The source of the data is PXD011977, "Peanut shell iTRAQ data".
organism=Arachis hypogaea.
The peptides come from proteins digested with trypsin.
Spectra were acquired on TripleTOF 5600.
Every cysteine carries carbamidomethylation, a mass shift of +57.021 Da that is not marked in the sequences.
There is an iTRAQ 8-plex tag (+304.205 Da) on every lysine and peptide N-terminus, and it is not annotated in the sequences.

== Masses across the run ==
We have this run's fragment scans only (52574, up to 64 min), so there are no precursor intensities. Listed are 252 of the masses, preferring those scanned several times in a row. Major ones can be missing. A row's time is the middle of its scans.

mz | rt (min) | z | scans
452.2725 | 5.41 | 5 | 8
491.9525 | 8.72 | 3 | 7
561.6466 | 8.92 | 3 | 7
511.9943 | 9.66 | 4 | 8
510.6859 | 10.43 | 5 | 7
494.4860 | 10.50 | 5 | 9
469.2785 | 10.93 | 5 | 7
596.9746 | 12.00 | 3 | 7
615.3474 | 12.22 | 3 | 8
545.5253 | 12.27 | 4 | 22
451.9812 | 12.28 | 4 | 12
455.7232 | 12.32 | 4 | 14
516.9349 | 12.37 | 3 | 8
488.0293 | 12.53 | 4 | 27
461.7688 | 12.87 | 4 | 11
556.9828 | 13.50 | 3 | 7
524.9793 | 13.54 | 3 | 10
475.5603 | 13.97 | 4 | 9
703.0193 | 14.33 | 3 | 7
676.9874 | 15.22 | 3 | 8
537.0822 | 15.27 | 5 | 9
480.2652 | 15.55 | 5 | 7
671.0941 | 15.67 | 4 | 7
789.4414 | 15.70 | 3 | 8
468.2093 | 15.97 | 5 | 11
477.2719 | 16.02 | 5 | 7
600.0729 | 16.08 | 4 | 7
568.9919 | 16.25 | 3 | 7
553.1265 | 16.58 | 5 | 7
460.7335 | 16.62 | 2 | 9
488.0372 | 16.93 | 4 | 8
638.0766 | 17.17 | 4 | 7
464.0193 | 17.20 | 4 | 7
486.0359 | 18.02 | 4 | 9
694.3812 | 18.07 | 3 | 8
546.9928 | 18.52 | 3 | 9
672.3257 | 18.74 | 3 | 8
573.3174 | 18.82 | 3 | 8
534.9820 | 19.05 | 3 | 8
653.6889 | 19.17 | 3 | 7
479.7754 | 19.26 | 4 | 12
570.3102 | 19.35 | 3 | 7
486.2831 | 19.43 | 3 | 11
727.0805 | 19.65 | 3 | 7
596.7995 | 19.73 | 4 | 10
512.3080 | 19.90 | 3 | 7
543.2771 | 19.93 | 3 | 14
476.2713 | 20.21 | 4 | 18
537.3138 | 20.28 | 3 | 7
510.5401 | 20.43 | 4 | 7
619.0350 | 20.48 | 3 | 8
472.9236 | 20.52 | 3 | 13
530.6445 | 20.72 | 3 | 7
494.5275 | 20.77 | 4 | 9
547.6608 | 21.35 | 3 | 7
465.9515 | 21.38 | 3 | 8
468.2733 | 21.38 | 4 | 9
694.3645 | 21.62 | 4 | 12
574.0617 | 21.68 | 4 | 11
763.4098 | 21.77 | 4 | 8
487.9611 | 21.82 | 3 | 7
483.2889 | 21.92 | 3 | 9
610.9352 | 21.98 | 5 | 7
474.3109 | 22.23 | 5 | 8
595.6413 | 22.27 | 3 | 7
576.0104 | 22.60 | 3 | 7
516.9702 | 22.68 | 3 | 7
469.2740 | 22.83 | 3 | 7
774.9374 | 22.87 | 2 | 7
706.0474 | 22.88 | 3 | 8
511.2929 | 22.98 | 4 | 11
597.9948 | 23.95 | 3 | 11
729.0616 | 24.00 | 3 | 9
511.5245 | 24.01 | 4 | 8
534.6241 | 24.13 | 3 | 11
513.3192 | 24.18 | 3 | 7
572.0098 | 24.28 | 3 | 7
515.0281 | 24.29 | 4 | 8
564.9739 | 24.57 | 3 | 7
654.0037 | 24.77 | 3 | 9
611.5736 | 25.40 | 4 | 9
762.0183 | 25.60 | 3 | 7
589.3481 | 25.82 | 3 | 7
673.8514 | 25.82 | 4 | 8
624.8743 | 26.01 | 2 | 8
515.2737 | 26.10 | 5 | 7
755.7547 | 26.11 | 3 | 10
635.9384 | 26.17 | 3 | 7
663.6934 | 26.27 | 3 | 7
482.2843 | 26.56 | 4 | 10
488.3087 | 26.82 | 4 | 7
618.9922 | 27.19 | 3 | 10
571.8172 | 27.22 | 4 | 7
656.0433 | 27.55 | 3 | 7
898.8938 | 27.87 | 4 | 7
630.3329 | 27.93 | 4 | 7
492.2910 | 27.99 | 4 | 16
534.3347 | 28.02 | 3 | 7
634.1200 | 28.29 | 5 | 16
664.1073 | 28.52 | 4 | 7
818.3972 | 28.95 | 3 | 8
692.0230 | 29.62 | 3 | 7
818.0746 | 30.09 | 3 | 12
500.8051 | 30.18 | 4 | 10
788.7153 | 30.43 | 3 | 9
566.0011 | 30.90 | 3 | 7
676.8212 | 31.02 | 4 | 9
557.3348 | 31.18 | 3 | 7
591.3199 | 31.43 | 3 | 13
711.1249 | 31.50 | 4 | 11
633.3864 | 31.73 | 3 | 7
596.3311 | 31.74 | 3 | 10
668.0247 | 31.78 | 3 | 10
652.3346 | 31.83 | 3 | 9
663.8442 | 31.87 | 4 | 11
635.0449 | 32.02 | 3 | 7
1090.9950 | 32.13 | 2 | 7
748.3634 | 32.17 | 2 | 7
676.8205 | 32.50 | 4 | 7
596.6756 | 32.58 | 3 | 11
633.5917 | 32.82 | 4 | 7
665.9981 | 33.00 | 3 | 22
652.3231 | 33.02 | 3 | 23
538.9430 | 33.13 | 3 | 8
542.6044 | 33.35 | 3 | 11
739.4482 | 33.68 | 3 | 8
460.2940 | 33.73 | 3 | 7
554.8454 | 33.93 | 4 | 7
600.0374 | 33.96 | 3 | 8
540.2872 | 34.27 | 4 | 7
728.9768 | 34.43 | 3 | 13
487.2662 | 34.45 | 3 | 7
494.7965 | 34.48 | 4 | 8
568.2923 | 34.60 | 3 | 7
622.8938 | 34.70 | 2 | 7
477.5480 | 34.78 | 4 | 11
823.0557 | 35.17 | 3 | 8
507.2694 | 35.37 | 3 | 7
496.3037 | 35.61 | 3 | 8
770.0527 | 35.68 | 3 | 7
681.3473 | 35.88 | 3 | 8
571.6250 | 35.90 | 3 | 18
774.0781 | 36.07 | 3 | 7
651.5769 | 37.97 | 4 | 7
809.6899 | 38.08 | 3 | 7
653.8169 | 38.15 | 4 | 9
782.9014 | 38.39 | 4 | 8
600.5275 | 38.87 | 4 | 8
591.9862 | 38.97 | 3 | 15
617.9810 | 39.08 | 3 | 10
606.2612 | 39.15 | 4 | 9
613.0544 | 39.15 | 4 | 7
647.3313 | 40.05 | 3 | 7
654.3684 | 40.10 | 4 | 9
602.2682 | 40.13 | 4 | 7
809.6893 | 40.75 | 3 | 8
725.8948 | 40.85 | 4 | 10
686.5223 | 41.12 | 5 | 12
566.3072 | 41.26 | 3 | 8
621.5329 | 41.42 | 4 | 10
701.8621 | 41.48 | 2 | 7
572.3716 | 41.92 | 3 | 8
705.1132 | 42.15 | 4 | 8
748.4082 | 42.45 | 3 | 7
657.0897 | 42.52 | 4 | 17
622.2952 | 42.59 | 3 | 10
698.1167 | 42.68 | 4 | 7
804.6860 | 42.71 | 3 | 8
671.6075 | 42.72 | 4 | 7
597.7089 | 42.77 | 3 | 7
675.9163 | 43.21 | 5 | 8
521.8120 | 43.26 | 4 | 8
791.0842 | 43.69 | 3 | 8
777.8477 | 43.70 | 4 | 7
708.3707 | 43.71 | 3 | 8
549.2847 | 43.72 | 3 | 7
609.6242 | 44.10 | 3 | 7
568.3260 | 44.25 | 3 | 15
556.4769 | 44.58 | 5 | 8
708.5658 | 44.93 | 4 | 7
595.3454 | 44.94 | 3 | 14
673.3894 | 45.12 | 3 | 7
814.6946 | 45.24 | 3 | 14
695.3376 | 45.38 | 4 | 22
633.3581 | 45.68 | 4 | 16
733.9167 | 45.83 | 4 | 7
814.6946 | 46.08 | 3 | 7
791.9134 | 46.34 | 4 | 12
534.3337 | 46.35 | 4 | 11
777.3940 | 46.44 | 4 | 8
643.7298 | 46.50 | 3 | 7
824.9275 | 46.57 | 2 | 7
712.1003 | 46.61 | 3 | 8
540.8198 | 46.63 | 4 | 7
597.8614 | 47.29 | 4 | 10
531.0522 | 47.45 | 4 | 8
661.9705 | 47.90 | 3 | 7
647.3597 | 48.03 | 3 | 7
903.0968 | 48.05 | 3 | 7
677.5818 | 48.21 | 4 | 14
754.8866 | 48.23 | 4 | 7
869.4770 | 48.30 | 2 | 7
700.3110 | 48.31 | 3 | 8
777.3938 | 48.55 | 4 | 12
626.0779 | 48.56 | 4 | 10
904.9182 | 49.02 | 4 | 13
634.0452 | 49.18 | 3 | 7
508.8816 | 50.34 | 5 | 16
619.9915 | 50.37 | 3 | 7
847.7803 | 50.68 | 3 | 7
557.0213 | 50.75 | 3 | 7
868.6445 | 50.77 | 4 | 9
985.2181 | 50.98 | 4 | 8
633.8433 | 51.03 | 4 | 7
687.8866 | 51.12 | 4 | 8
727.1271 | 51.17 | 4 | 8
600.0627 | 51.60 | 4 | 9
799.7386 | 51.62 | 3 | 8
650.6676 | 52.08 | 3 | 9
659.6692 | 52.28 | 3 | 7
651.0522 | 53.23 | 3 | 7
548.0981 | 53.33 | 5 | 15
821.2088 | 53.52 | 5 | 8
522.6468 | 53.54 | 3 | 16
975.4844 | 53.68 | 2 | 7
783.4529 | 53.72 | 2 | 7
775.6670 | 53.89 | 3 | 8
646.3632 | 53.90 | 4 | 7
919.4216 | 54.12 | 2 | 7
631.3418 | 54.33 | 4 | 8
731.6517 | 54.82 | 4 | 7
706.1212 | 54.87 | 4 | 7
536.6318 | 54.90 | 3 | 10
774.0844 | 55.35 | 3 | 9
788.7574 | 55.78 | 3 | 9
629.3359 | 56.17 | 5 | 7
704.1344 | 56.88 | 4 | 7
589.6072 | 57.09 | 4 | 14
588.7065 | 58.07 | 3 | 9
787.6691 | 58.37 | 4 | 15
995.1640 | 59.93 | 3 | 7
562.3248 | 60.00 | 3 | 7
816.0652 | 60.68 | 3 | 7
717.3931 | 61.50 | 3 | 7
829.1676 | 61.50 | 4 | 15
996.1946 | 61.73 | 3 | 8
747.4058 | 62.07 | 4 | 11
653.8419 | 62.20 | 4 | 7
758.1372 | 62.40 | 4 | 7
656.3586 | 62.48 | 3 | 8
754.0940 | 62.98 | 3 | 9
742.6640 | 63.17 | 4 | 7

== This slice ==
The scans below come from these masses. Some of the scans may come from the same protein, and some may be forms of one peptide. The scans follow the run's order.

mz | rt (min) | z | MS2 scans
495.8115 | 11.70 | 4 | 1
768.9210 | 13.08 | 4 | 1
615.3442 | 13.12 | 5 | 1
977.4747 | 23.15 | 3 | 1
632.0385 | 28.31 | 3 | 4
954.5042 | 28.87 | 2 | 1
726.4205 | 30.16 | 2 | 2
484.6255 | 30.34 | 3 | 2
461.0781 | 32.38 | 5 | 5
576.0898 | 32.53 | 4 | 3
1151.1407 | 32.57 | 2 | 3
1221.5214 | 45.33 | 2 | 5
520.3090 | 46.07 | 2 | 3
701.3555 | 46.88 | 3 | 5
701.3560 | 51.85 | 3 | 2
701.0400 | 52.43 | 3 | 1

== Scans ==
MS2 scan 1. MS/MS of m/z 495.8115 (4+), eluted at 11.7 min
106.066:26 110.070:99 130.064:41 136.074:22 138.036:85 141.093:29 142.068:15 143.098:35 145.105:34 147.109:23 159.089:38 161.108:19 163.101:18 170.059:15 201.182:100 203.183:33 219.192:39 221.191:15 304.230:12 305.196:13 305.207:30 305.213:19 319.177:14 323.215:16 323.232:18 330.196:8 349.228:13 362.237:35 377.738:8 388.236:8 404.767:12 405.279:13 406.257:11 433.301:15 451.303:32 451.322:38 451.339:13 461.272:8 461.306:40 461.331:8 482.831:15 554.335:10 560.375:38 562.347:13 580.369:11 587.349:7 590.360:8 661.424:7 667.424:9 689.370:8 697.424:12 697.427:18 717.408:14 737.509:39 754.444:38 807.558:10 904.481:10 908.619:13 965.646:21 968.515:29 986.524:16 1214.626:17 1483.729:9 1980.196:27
Peak identities: -
Potential peptides: no confident match

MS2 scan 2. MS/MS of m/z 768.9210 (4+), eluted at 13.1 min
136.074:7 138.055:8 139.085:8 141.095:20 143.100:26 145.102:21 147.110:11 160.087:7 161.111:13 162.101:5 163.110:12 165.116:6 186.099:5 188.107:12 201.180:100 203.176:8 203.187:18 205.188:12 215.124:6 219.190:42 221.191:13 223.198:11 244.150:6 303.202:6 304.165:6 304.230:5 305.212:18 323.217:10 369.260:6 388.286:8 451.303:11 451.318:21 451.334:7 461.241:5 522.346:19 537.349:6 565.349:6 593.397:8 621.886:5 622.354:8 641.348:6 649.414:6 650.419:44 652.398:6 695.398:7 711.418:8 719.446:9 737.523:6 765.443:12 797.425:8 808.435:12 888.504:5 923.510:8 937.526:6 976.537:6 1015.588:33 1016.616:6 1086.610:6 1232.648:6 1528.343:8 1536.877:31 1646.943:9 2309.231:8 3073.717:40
Peak identities:
y4	650.419
b3	1015.588
y1	451.318
y2	522.346
cleaved tag	305.212
b12+++	808.435
y5	765.443
y3	593.397
b6++	695.398
imm. Y	136.074
b1++	369.260
b1	737.523
Potential peptides:
* KYDLNFKEENNN(deam)GAAK: confident

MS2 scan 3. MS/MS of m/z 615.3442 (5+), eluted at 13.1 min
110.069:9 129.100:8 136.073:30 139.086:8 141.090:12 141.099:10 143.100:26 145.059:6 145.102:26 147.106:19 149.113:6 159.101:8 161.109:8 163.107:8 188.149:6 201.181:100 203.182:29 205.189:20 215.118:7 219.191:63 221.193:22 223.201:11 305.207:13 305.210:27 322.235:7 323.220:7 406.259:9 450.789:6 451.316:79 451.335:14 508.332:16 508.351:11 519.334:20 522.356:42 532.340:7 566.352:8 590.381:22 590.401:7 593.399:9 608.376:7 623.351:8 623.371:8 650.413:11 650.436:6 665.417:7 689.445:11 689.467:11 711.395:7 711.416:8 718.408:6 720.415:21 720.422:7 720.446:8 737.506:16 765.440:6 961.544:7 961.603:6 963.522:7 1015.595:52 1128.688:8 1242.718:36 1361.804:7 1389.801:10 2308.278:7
The same neutral mass as scan 2, in a different charge state and at about the same time. Shared peaks include that scan's b1, b3, y1, y2, y3, y4 and y5.
Peak identities:
y1	451.316
b3	1015.595
y2	522.356
b5	1242.718
imm. Y	136.073
cleaved tag	305.210
b1	737.506
y4	650.413
b6	1389.801
y3	593.399
b4	1128.688
a6	1361.804
b11	2308.278
b2++	450.789
y5	765.440
Potential peptides:
* KYDLNFKEENNN(deam)GAAK: probable

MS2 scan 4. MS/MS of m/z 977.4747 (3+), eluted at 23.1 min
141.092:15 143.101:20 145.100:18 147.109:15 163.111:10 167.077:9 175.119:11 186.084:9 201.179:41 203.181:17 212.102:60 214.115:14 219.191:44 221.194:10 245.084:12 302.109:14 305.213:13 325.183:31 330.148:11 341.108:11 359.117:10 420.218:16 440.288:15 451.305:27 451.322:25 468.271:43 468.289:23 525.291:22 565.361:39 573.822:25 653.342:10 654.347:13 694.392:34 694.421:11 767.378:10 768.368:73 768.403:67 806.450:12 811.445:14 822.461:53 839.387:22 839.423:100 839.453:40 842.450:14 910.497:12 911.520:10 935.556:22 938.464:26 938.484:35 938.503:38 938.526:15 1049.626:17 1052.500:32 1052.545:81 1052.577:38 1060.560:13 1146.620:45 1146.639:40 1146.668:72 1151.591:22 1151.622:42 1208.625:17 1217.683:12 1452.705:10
Peak identities:
b5	839.423
b7	1052.545
b4	768.368
y4	822.461
b1	468.271
y7	1146.639
y2	565.361
b6	938.484
y3	694.392
y7++	573.822
y1	451.322
y5	935.556
b2	525.291
b8	1151.591
b9	1208.625
a1	440.288
cleaved tag	305.213
y8	1217.683
a6	910.497
int GDEG	359.117
b11	1452.705
Potential peptides:
* YGQDAVNVGDEGGFAPNIQENK: confident

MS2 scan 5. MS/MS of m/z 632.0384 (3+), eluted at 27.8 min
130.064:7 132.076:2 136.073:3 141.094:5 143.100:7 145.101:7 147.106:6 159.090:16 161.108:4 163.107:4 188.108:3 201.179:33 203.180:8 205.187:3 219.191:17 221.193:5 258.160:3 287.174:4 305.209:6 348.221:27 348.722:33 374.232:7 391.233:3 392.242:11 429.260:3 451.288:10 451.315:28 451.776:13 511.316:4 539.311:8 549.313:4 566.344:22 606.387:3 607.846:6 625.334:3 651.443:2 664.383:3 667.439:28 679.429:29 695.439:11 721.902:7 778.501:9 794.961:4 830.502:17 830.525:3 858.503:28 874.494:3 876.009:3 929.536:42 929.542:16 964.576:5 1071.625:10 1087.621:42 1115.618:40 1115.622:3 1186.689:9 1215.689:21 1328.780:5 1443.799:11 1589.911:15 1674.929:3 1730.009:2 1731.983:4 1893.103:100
Peak identities:
y3	679.429
y1	451.315
y2	566.344
b8	1215.689
imm. W	159.090
b10	1443.799
y4	778.501
cleaved tag	305.209
b9	1328.780
y2-NH3	549.313
b5	874.494
Potential peptides:
* NGWVLLEVLDK: probable

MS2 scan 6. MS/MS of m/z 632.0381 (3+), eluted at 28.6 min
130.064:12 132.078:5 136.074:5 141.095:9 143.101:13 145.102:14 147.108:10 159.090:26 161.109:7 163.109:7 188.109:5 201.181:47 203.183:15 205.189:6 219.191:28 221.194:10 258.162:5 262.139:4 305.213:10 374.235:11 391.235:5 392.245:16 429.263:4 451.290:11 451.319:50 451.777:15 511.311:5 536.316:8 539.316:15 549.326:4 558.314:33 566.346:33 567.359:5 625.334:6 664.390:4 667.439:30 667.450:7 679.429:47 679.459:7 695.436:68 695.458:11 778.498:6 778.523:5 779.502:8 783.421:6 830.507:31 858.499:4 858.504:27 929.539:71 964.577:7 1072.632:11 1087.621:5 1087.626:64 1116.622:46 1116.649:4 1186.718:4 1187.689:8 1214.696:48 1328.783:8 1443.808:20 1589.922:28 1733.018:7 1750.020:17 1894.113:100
The same precursor as scan 5. The peaks in common include scan 5's b9, b10, y1, y2, y3 and y4.
Peak identities:
y1	451.319
y3	679.429
y2	566.346
imm. W	159.090
b10	1443.808
cleaved tag	305.213
b9	1328.783
y4	778.498
y7++	567.359
Potential peptides:
* NGWVLLEVLDK: probable

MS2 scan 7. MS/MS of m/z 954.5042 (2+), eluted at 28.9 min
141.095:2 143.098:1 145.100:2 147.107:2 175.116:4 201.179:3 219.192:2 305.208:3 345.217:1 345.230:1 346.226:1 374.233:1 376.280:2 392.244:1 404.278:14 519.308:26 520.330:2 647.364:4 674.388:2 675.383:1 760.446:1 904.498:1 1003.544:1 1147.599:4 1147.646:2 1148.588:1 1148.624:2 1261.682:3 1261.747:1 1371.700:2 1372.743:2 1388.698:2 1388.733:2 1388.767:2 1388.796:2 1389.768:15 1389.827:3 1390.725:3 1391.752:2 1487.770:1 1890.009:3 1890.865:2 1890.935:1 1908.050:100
Peak identities:
b2	519.308
b1	404.278
y1	175.116
y11	1147.599
b3	647.364
y13	1388.733
y13-NH3	1371.700
a1	376.280
y6	674.388
b4	760.446
y3	345.230
b6	904.498
y9	1003.544
Potential peptides:
* VN(deam)QIGSVTESIEAVR with an M+1 precursor: probable

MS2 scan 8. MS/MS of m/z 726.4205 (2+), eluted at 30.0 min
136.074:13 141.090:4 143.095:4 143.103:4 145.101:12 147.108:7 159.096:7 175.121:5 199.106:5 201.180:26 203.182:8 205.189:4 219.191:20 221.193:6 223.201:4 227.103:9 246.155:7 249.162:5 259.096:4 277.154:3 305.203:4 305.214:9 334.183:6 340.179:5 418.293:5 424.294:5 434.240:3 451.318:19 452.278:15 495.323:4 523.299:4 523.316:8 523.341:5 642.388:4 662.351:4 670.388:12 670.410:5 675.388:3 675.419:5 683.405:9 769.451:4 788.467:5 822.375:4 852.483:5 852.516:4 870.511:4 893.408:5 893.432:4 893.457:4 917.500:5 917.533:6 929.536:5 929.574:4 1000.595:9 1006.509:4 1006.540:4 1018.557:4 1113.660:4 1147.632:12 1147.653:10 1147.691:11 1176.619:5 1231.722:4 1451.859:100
Peak identities:
precursor	1451.859
y1	451.318
b1	452.278
b3	670.388
y3	683.405
y6	1000.595
cleaved tag	305.214
b2	523.316
a1	424.294
y5	929.536
b5-H2O	852.483
a3	642.388
b5	870.511
a2	495.323
b4	769.451
Potential peptides:
* FAFVTMK: confident

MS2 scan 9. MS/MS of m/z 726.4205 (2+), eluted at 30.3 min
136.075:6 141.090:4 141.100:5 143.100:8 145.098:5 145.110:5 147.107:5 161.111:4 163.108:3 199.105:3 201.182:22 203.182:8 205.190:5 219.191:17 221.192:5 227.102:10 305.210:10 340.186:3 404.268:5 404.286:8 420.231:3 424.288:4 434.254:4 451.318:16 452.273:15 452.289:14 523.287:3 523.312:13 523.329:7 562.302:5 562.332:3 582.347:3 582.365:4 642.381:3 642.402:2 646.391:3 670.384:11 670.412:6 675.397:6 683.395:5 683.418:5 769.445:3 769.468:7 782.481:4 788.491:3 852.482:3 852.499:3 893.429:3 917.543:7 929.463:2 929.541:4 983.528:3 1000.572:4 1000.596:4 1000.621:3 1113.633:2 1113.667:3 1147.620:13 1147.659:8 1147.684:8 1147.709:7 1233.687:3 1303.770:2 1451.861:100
Same precursor as scan 8 and at about the same time. Recurring here: scan 8's b1, b2, b3, b4, y1, y3, y5 and y6.
Peak identities:
y1	451.318
b1	452.289
b2	523.312
b3	670.384
cleaved tag	305.210
y3	683.395
y5	929.541
y6	1000.572
y4	782.481
a1	424.288
y2	582.365
b6-H2O	983.528
b4	769.445
b5-H2O	852.499
a3	642.402
Potential peptides:
* FAFVTMK: confident

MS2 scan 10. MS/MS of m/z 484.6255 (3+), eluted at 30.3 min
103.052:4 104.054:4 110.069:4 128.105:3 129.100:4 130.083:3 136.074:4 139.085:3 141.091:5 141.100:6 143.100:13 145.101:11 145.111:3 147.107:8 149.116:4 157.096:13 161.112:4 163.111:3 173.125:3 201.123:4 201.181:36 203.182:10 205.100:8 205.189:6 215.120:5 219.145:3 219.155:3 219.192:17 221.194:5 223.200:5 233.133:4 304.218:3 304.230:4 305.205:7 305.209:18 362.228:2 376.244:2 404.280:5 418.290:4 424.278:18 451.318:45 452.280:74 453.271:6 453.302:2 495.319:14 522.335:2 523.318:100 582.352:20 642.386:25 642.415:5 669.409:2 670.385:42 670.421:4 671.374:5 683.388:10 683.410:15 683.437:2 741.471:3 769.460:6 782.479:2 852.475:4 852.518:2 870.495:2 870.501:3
The same neutral mass as scan 8, at another charge and at about the same time. Shared peaks include scan 8's b1, b2, b3, b4, b5, y1 and y3.
Peak identities:
b2	523.318
b1	452.280
y1	451.318
b3	670.385
a3	642.386
y2	582.352
y3	683.410
a2	495.319
b4	769.460
int VT	201.123
imm. M	104.054
b5	870.501
y4	782.479
Potential peptides:
* FAFVTMK: confident

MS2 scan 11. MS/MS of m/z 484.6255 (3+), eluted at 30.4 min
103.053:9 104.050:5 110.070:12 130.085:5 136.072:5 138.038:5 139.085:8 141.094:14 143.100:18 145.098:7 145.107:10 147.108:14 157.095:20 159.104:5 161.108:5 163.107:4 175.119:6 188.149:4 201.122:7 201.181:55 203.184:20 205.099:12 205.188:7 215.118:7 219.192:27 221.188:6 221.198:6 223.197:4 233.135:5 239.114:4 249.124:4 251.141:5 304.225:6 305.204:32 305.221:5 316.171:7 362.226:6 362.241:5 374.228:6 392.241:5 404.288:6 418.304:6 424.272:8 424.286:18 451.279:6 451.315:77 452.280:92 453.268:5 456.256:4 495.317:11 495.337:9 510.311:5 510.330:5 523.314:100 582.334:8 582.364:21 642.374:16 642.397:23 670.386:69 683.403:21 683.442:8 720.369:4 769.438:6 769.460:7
The same precursor as scan 10 and at about the same time. The peaks in common include scan 10's b1, b2, b3, b4, y1, y2 and y3.
Peak identities:
b2	523.314
b1	452.280
y1	451.315
b3	670.386
a3	642.397
y3	683.403
y2	582.364
a1	424.286
a2	495.317
int VT	201.122
b4	769.460
imm. M	104.050
Potential peptides:
* FAFVTMK: confident

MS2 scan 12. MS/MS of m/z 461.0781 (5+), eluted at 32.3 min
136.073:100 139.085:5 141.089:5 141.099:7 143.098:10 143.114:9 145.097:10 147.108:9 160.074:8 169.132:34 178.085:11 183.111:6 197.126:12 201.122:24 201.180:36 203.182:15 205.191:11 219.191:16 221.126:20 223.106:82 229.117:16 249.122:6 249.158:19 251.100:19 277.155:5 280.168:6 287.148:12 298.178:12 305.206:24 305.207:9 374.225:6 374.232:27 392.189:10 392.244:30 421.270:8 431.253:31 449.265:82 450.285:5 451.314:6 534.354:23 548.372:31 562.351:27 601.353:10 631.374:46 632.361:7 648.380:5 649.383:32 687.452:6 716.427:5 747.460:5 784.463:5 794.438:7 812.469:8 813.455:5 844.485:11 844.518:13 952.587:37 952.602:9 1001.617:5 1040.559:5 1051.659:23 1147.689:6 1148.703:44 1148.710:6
Peak identities:
imm. Y	136.073
b2	449.265
b4-H2O	631.374
y5	952.587
b4	649.383
b2-H2O	431.253
y2	548.372
b1	392.244
b3	562.351
int IS	201.122
a3	534.354
y6	1051.659
int TF-CO	221.126
int YI-CO	249.158
int ID	229.117
int PVT	298.178
y8+++	421.270
b5-H2O	794.438
y7	1148.710
y1	451.314
y3-NH3	687.452
int PVT-H2O	280.168
int TF	249.122
int YI	277.155
b7	1040.559
Potential peptides:
* SGISYIDIPVTFRPK: confident

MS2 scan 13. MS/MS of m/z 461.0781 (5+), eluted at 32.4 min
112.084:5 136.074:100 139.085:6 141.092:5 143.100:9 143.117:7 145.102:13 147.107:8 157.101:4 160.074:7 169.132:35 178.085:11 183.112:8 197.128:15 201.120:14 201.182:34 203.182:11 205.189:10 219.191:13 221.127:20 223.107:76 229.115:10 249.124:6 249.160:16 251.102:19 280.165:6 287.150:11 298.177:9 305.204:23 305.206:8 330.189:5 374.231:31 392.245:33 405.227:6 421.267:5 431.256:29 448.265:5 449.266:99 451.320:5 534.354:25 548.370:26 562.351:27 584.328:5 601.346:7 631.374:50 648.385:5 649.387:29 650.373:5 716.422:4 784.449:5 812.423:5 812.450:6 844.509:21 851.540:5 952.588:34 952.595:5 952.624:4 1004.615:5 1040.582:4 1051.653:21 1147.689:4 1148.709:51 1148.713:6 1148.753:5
The same precursor as scan 12 and at about the same time. Recurring here: that scan's b3, b4, y1, y2, y5, y6, y7 and y8+++.
Peak identities:
imm. Y	136.074
b2	449.266
int SY-CO	223.107
y7	1148.709
b4-H2O	631.374
int PV-CO	169.132
y5	952.588
b1	392.245
b2-H2O	431.256
b4	649.387
b3	562.351
y2	548.370
a3	534.354
y6	1051.653
int TF-CO	221.127
int SY	251.102
int PV	197.128
int PVT	298.177
int PVTFR	601.346
int TFR	405.227
int PVT-H2O	280.165
int TF	249.124
b5	812.450
y8+++	421.267
y1	451.320
y4	851.540
a5	784.449
Potential peptides:
* SGISYIDIPVTFRPK: confident

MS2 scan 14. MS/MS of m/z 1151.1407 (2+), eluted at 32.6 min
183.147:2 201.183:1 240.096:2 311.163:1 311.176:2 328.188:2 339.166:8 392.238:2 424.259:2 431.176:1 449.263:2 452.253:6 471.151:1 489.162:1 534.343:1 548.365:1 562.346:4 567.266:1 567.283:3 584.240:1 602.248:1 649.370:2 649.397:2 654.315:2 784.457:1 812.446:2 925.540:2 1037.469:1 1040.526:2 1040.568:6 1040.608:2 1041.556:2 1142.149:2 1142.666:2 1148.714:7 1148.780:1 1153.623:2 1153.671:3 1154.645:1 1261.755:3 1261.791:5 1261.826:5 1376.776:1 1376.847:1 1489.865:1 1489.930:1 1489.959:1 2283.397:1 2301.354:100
The same neutral mass as scan 12, in a different charge state and at about the same time. Shared peaks include scan 12's b1, b2, b3, b4, b7, y2 and y7.
Peak identities:
y7	1148.714
b7	1040.568
y8	1261.791
b3	562.346
b2	449.263
b8	1153.623
b5	812.446
b1	392.238
precursor-NH3++	1142.666
b4	649.370
b6	925.540
precursor-H2O++	1142.149
y9	1376.847
y2	548.365
y10	1489.930
Potential peptides:
* SGISYIDIPVTFRPK: confident

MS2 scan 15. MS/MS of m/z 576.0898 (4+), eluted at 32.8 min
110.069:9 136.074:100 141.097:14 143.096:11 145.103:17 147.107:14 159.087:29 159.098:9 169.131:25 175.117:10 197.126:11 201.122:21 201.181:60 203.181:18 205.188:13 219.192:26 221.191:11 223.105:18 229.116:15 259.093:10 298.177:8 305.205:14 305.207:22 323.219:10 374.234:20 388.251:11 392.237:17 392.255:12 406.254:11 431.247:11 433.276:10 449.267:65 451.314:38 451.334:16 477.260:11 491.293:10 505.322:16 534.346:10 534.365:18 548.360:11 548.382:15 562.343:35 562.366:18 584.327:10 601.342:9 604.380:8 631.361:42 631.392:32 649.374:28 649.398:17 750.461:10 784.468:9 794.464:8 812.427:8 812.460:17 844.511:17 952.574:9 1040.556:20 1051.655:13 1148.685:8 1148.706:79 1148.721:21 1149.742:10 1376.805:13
The same neutral mass as scan 12, in a different charge state. Recurring here: that scan's b3, b4, b7, y1, y2, y5, y6 and y7.
Peak identities:
imm. Y	136.074
y7	1148.706
b2	449.267
b4-H2O	631.361
y1	451.314
b3	562.343
y8++	631.392
b4	649.374
int PV-CO	169.131
cleaved tag	305.207
int IS	201.122
b7	1040.556
b5	812.460
b1	392.237
int ID	229.116
y9	1376.805
y6	1051.655
int PV	197.126
b2-H2O	431.247
y2	548.360
a3	534.346
int PVTFR	601.342
y5	952.574
Potential peptides:
* SGISYIDIPVTFRPK: confident

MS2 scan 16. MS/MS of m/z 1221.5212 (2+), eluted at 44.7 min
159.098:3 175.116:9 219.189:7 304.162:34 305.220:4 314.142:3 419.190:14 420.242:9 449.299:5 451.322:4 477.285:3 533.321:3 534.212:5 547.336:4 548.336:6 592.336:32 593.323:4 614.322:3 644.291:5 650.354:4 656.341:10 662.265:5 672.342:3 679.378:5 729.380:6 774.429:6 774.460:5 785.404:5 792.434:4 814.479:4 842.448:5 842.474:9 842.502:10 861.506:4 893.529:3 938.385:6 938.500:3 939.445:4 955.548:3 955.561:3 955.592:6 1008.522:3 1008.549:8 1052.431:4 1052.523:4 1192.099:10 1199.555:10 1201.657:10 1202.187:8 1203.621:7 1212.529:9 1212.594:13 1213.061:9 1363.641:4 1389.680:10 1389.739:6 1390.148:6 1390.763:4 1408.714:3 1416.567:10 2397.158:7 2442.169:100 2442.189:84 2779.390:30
Peak identities: -
Potential peptides: no reliable match

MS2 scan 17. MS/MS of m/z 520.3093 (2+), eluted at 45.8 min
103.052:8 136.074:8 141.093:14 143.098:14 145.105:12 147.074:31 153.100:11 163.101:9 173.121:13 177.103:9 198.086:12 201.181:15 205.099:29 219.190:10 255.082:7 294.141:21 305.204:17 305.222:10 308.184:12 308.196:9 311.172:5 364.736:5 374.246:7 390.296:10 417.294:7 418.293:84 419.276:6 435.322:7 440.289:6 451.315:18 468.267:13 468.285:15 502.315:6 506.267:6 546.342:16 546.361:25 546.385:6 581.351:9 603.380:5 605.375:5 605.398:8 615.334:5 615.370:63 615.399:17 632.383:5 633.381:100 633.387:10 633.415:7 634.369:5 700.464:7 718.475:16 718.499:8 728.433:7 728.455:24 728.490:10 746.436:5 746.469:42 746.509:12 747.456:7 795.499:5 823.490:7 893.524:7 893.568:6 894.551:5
Peak identities:
b1	418.293
b3-H2O	615.370
b4	746.469
y2	147.074
b2	546.361
b4-H2O	728.455
y3	294.141
a4	718.475
a1	390.296
b3	633.387
a3	605.398
b5	893.524
Potential peptides:
* LQSLFGA: confident

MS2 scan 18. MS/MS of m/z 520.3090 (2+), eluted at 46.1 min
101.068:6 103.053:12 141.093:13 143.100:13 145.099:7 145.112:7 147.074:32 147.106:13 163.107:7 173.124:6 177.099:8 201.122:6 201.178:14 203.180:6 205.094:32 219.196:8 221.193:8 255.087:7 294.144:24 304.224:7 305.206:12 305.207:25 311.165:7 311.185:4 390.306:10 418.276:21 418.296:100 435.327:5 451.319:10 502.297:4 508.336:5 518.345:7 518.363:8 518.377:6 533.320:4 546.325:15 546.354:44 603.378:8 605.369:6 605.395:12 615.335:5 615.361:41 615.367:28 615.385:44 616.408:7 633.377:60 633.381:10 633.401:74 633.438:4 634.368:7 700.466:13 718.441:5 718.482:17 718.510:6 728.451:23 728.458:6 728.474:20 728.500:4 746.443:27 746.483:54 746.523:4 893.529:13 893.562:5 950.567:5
The same precursor as scan 17 and at about the same time. Shared peaks include that scan's b1, b2, b3, b4, b5, y2 and y3.
Peak identities:
b1	418.296
b4	746.483
b2	546.354
b3-H2O	615.385
y2	147.074
y3	294.144
b5	893.529
a3	605.395
b3	633.381
a1	390.306
a2	518.363
b4-H2O	728.458
b6	950.567
Potential peptides:
* LQSLFGA: confident

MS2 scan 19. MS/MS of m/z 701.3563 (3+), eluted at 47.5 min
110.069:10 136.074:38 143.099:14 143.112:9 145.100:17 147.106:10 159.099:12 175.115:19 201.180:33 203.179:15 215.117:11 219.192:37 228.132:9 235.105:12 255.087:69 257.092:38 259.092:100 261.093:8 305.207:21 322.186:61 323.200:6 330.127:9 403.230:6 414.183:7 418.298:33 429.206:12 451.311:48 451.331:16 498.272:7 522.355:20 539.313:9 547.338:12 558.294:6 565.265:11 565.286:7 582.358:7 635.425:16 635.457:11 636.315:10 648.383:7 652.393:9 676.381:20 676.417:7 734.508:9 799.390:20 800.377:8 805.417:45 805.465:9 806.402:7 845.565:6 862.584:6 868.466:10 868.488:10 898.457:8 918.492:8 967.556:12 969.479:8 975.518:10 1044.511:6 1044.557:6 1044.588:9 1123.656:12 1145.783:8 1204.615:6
Peak identities:
y2	322.186
b4	805.417
imm. Y	136.074
b1	418.298
b3	676.381
b2	547.338
y5	565.265
b6	975.518
y6	636.315
y8	898.457
b5	918.492
y9	969.479
a3	648.383
b7-H2O	1044.557
b9	1204.615
Potential peptides:
* IEEELGSAAVYAGAN(deam)FR: confident

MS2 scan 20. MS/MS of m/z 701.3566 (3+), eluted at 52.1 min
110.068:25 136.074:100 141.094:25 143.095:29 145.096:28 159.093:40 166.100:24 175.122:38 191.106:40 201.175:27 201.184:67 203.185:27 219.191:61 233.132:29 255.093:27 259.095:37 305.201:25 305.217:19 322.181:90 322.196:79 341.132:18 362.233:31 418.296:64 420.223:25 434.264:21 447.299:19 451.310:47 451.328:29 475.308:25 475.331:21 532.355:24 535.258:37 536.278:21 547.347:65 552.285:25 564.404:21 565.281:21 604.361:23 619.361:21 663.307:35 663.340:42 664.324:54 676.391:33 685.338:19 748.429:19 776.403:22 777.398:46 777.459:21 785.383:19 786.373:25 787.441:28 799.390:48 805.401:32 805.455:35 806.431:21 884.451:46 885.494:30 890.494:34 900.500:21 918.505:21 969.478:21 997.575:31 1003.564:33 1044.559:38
The same precursor as scan 19, but 5 min later. Recurring here: scan 19's b1, b2, b3, b5 and y9.
Peak identities:
imm. Y	136.074
y2	322.196
b2	547.347
b1	418.296
y7	799.390
b7-H2O	1044.559
y1	175.122
b3	676.391
b5	918.505
b5-H2O	900.500
y9	969.478
y5	565.281
cleaved tag	305.217
Potential peptides:
* IEEELGSAAVYAGAN(deam)FR: likely

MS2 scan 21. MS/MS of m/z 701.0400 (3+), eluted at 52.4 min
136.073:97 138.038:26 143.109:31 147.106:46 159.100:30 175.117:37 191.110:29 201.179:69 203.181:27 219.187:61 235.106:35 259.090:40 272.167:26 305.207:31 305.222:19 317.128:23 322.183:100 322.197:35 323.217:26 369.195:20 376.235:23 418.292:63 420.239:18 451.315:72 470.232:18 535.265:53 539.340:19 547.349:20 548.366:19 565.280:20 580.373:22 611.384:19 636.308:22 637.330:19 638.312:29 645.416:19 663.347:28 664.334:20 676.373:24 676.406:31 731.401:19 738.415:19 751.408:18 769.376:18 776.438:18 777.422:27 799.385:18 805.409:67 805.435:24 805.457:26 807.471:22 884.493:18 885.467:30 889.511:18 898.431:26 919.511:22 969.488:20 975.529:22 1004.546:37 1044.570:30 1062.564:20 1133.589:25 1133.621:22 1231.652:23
Compared with scan 19, the neutral mass is about 0.95 Da lighter. The peaks in common include scan 19's b1, b2, b3, b4, b6 and y2.
Peak identities:
y2	322.183
imm. Y	136.073
b1	418.292
y1	175.117
cleaved tag	305.207
b7-H2O	1044.570
a4	777.422
b8	1133.589
b4	805.435
b3	676.373
b6	975.529
b2	547.349
b7	1062.564
y15-NH3++	769.376
Potential peptides:
* IEEELGSAAVYAGANFR: confident

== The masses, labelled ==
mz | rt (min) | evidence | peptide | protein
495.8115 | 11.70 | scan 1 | unknown | -
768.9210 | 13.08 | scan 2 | KYDLNFKEENNN(deam)GAAK | phosphopyruvate hydratase (A0A444YP26)
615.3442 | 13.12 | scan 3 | KYDLNFKEENNN(deam)GAAK | phosphopyruvate hydratase (A0A444YP26)
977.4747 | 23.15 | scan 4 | YGQDAVNVGDEGGFAPNIQENK | phosphopyruvate hydratase (A0A444YP26)
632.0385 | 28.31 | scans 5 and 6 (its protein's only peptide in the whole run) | NGWVLLEVLDK | Uncharacterized protein (A0A444YFW6) (rests on one peptide)
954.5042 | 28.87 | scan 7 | VN(deam)QIGSVTESIEAVR with an M+1 precursor | phosphopyruvate hydratase (A0A444YP26)
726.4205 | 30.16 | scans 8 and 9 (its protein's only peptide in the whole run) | FAFVTMK | Small ribosomal subunit protein cS22 (A0A445BZI1) (rests on one peptide)
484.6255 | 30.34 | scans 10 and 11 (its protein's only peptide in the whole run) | FAFVTMK | Small ribosomal subunit protein cS22 (A0A445BZI1) (rests on one peptide)
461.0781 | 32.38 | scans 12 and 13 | SGISYIDIPVTFRPK | Water stress and hypersensitive response domain-containing protein (A0A445C427)
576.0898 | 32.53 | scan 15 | SGISYIDIPVTFRPK | Water stress and hypersensitive response domain-containing protein (A0A445C427)
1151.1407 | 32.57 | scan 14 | SGISYIDIPVTFRPK | Water stress and hypersensitive response domain-containing protein (A0A445C427)
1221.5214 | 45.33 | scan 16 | unknown | -
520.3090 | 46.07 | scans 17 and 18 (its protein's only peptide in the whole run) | LQSLFGA | Sucrose synthase (A0A444ZW57) (rests on one peptide)
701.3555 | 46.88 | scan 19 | IEEELGSAAVYAGAN(deam)FR | phosphopyruvate hydratase (A0A444YP26)
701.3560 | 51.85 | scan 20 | IEEELGSAAVYAGAN(deam)FR (uncertain) | phosphopyruvate hydratase (A0A444YP26), if the peptide is right
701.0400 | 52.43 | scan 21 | IEEELGSAAVYAGANFR | phosphopyruvate hydratase (A0A444YP26)

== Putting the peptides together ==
- Scans 2, 3, 4, 7, 19 and 21: 4 peptides of phosphopyruvate hydratase (Ahy_B06g082926, A0A444YP26). These scans cover residues 205-226, 262-277, 353-367 and 422-438 of its 444 residues. Scan 20 may belong here too.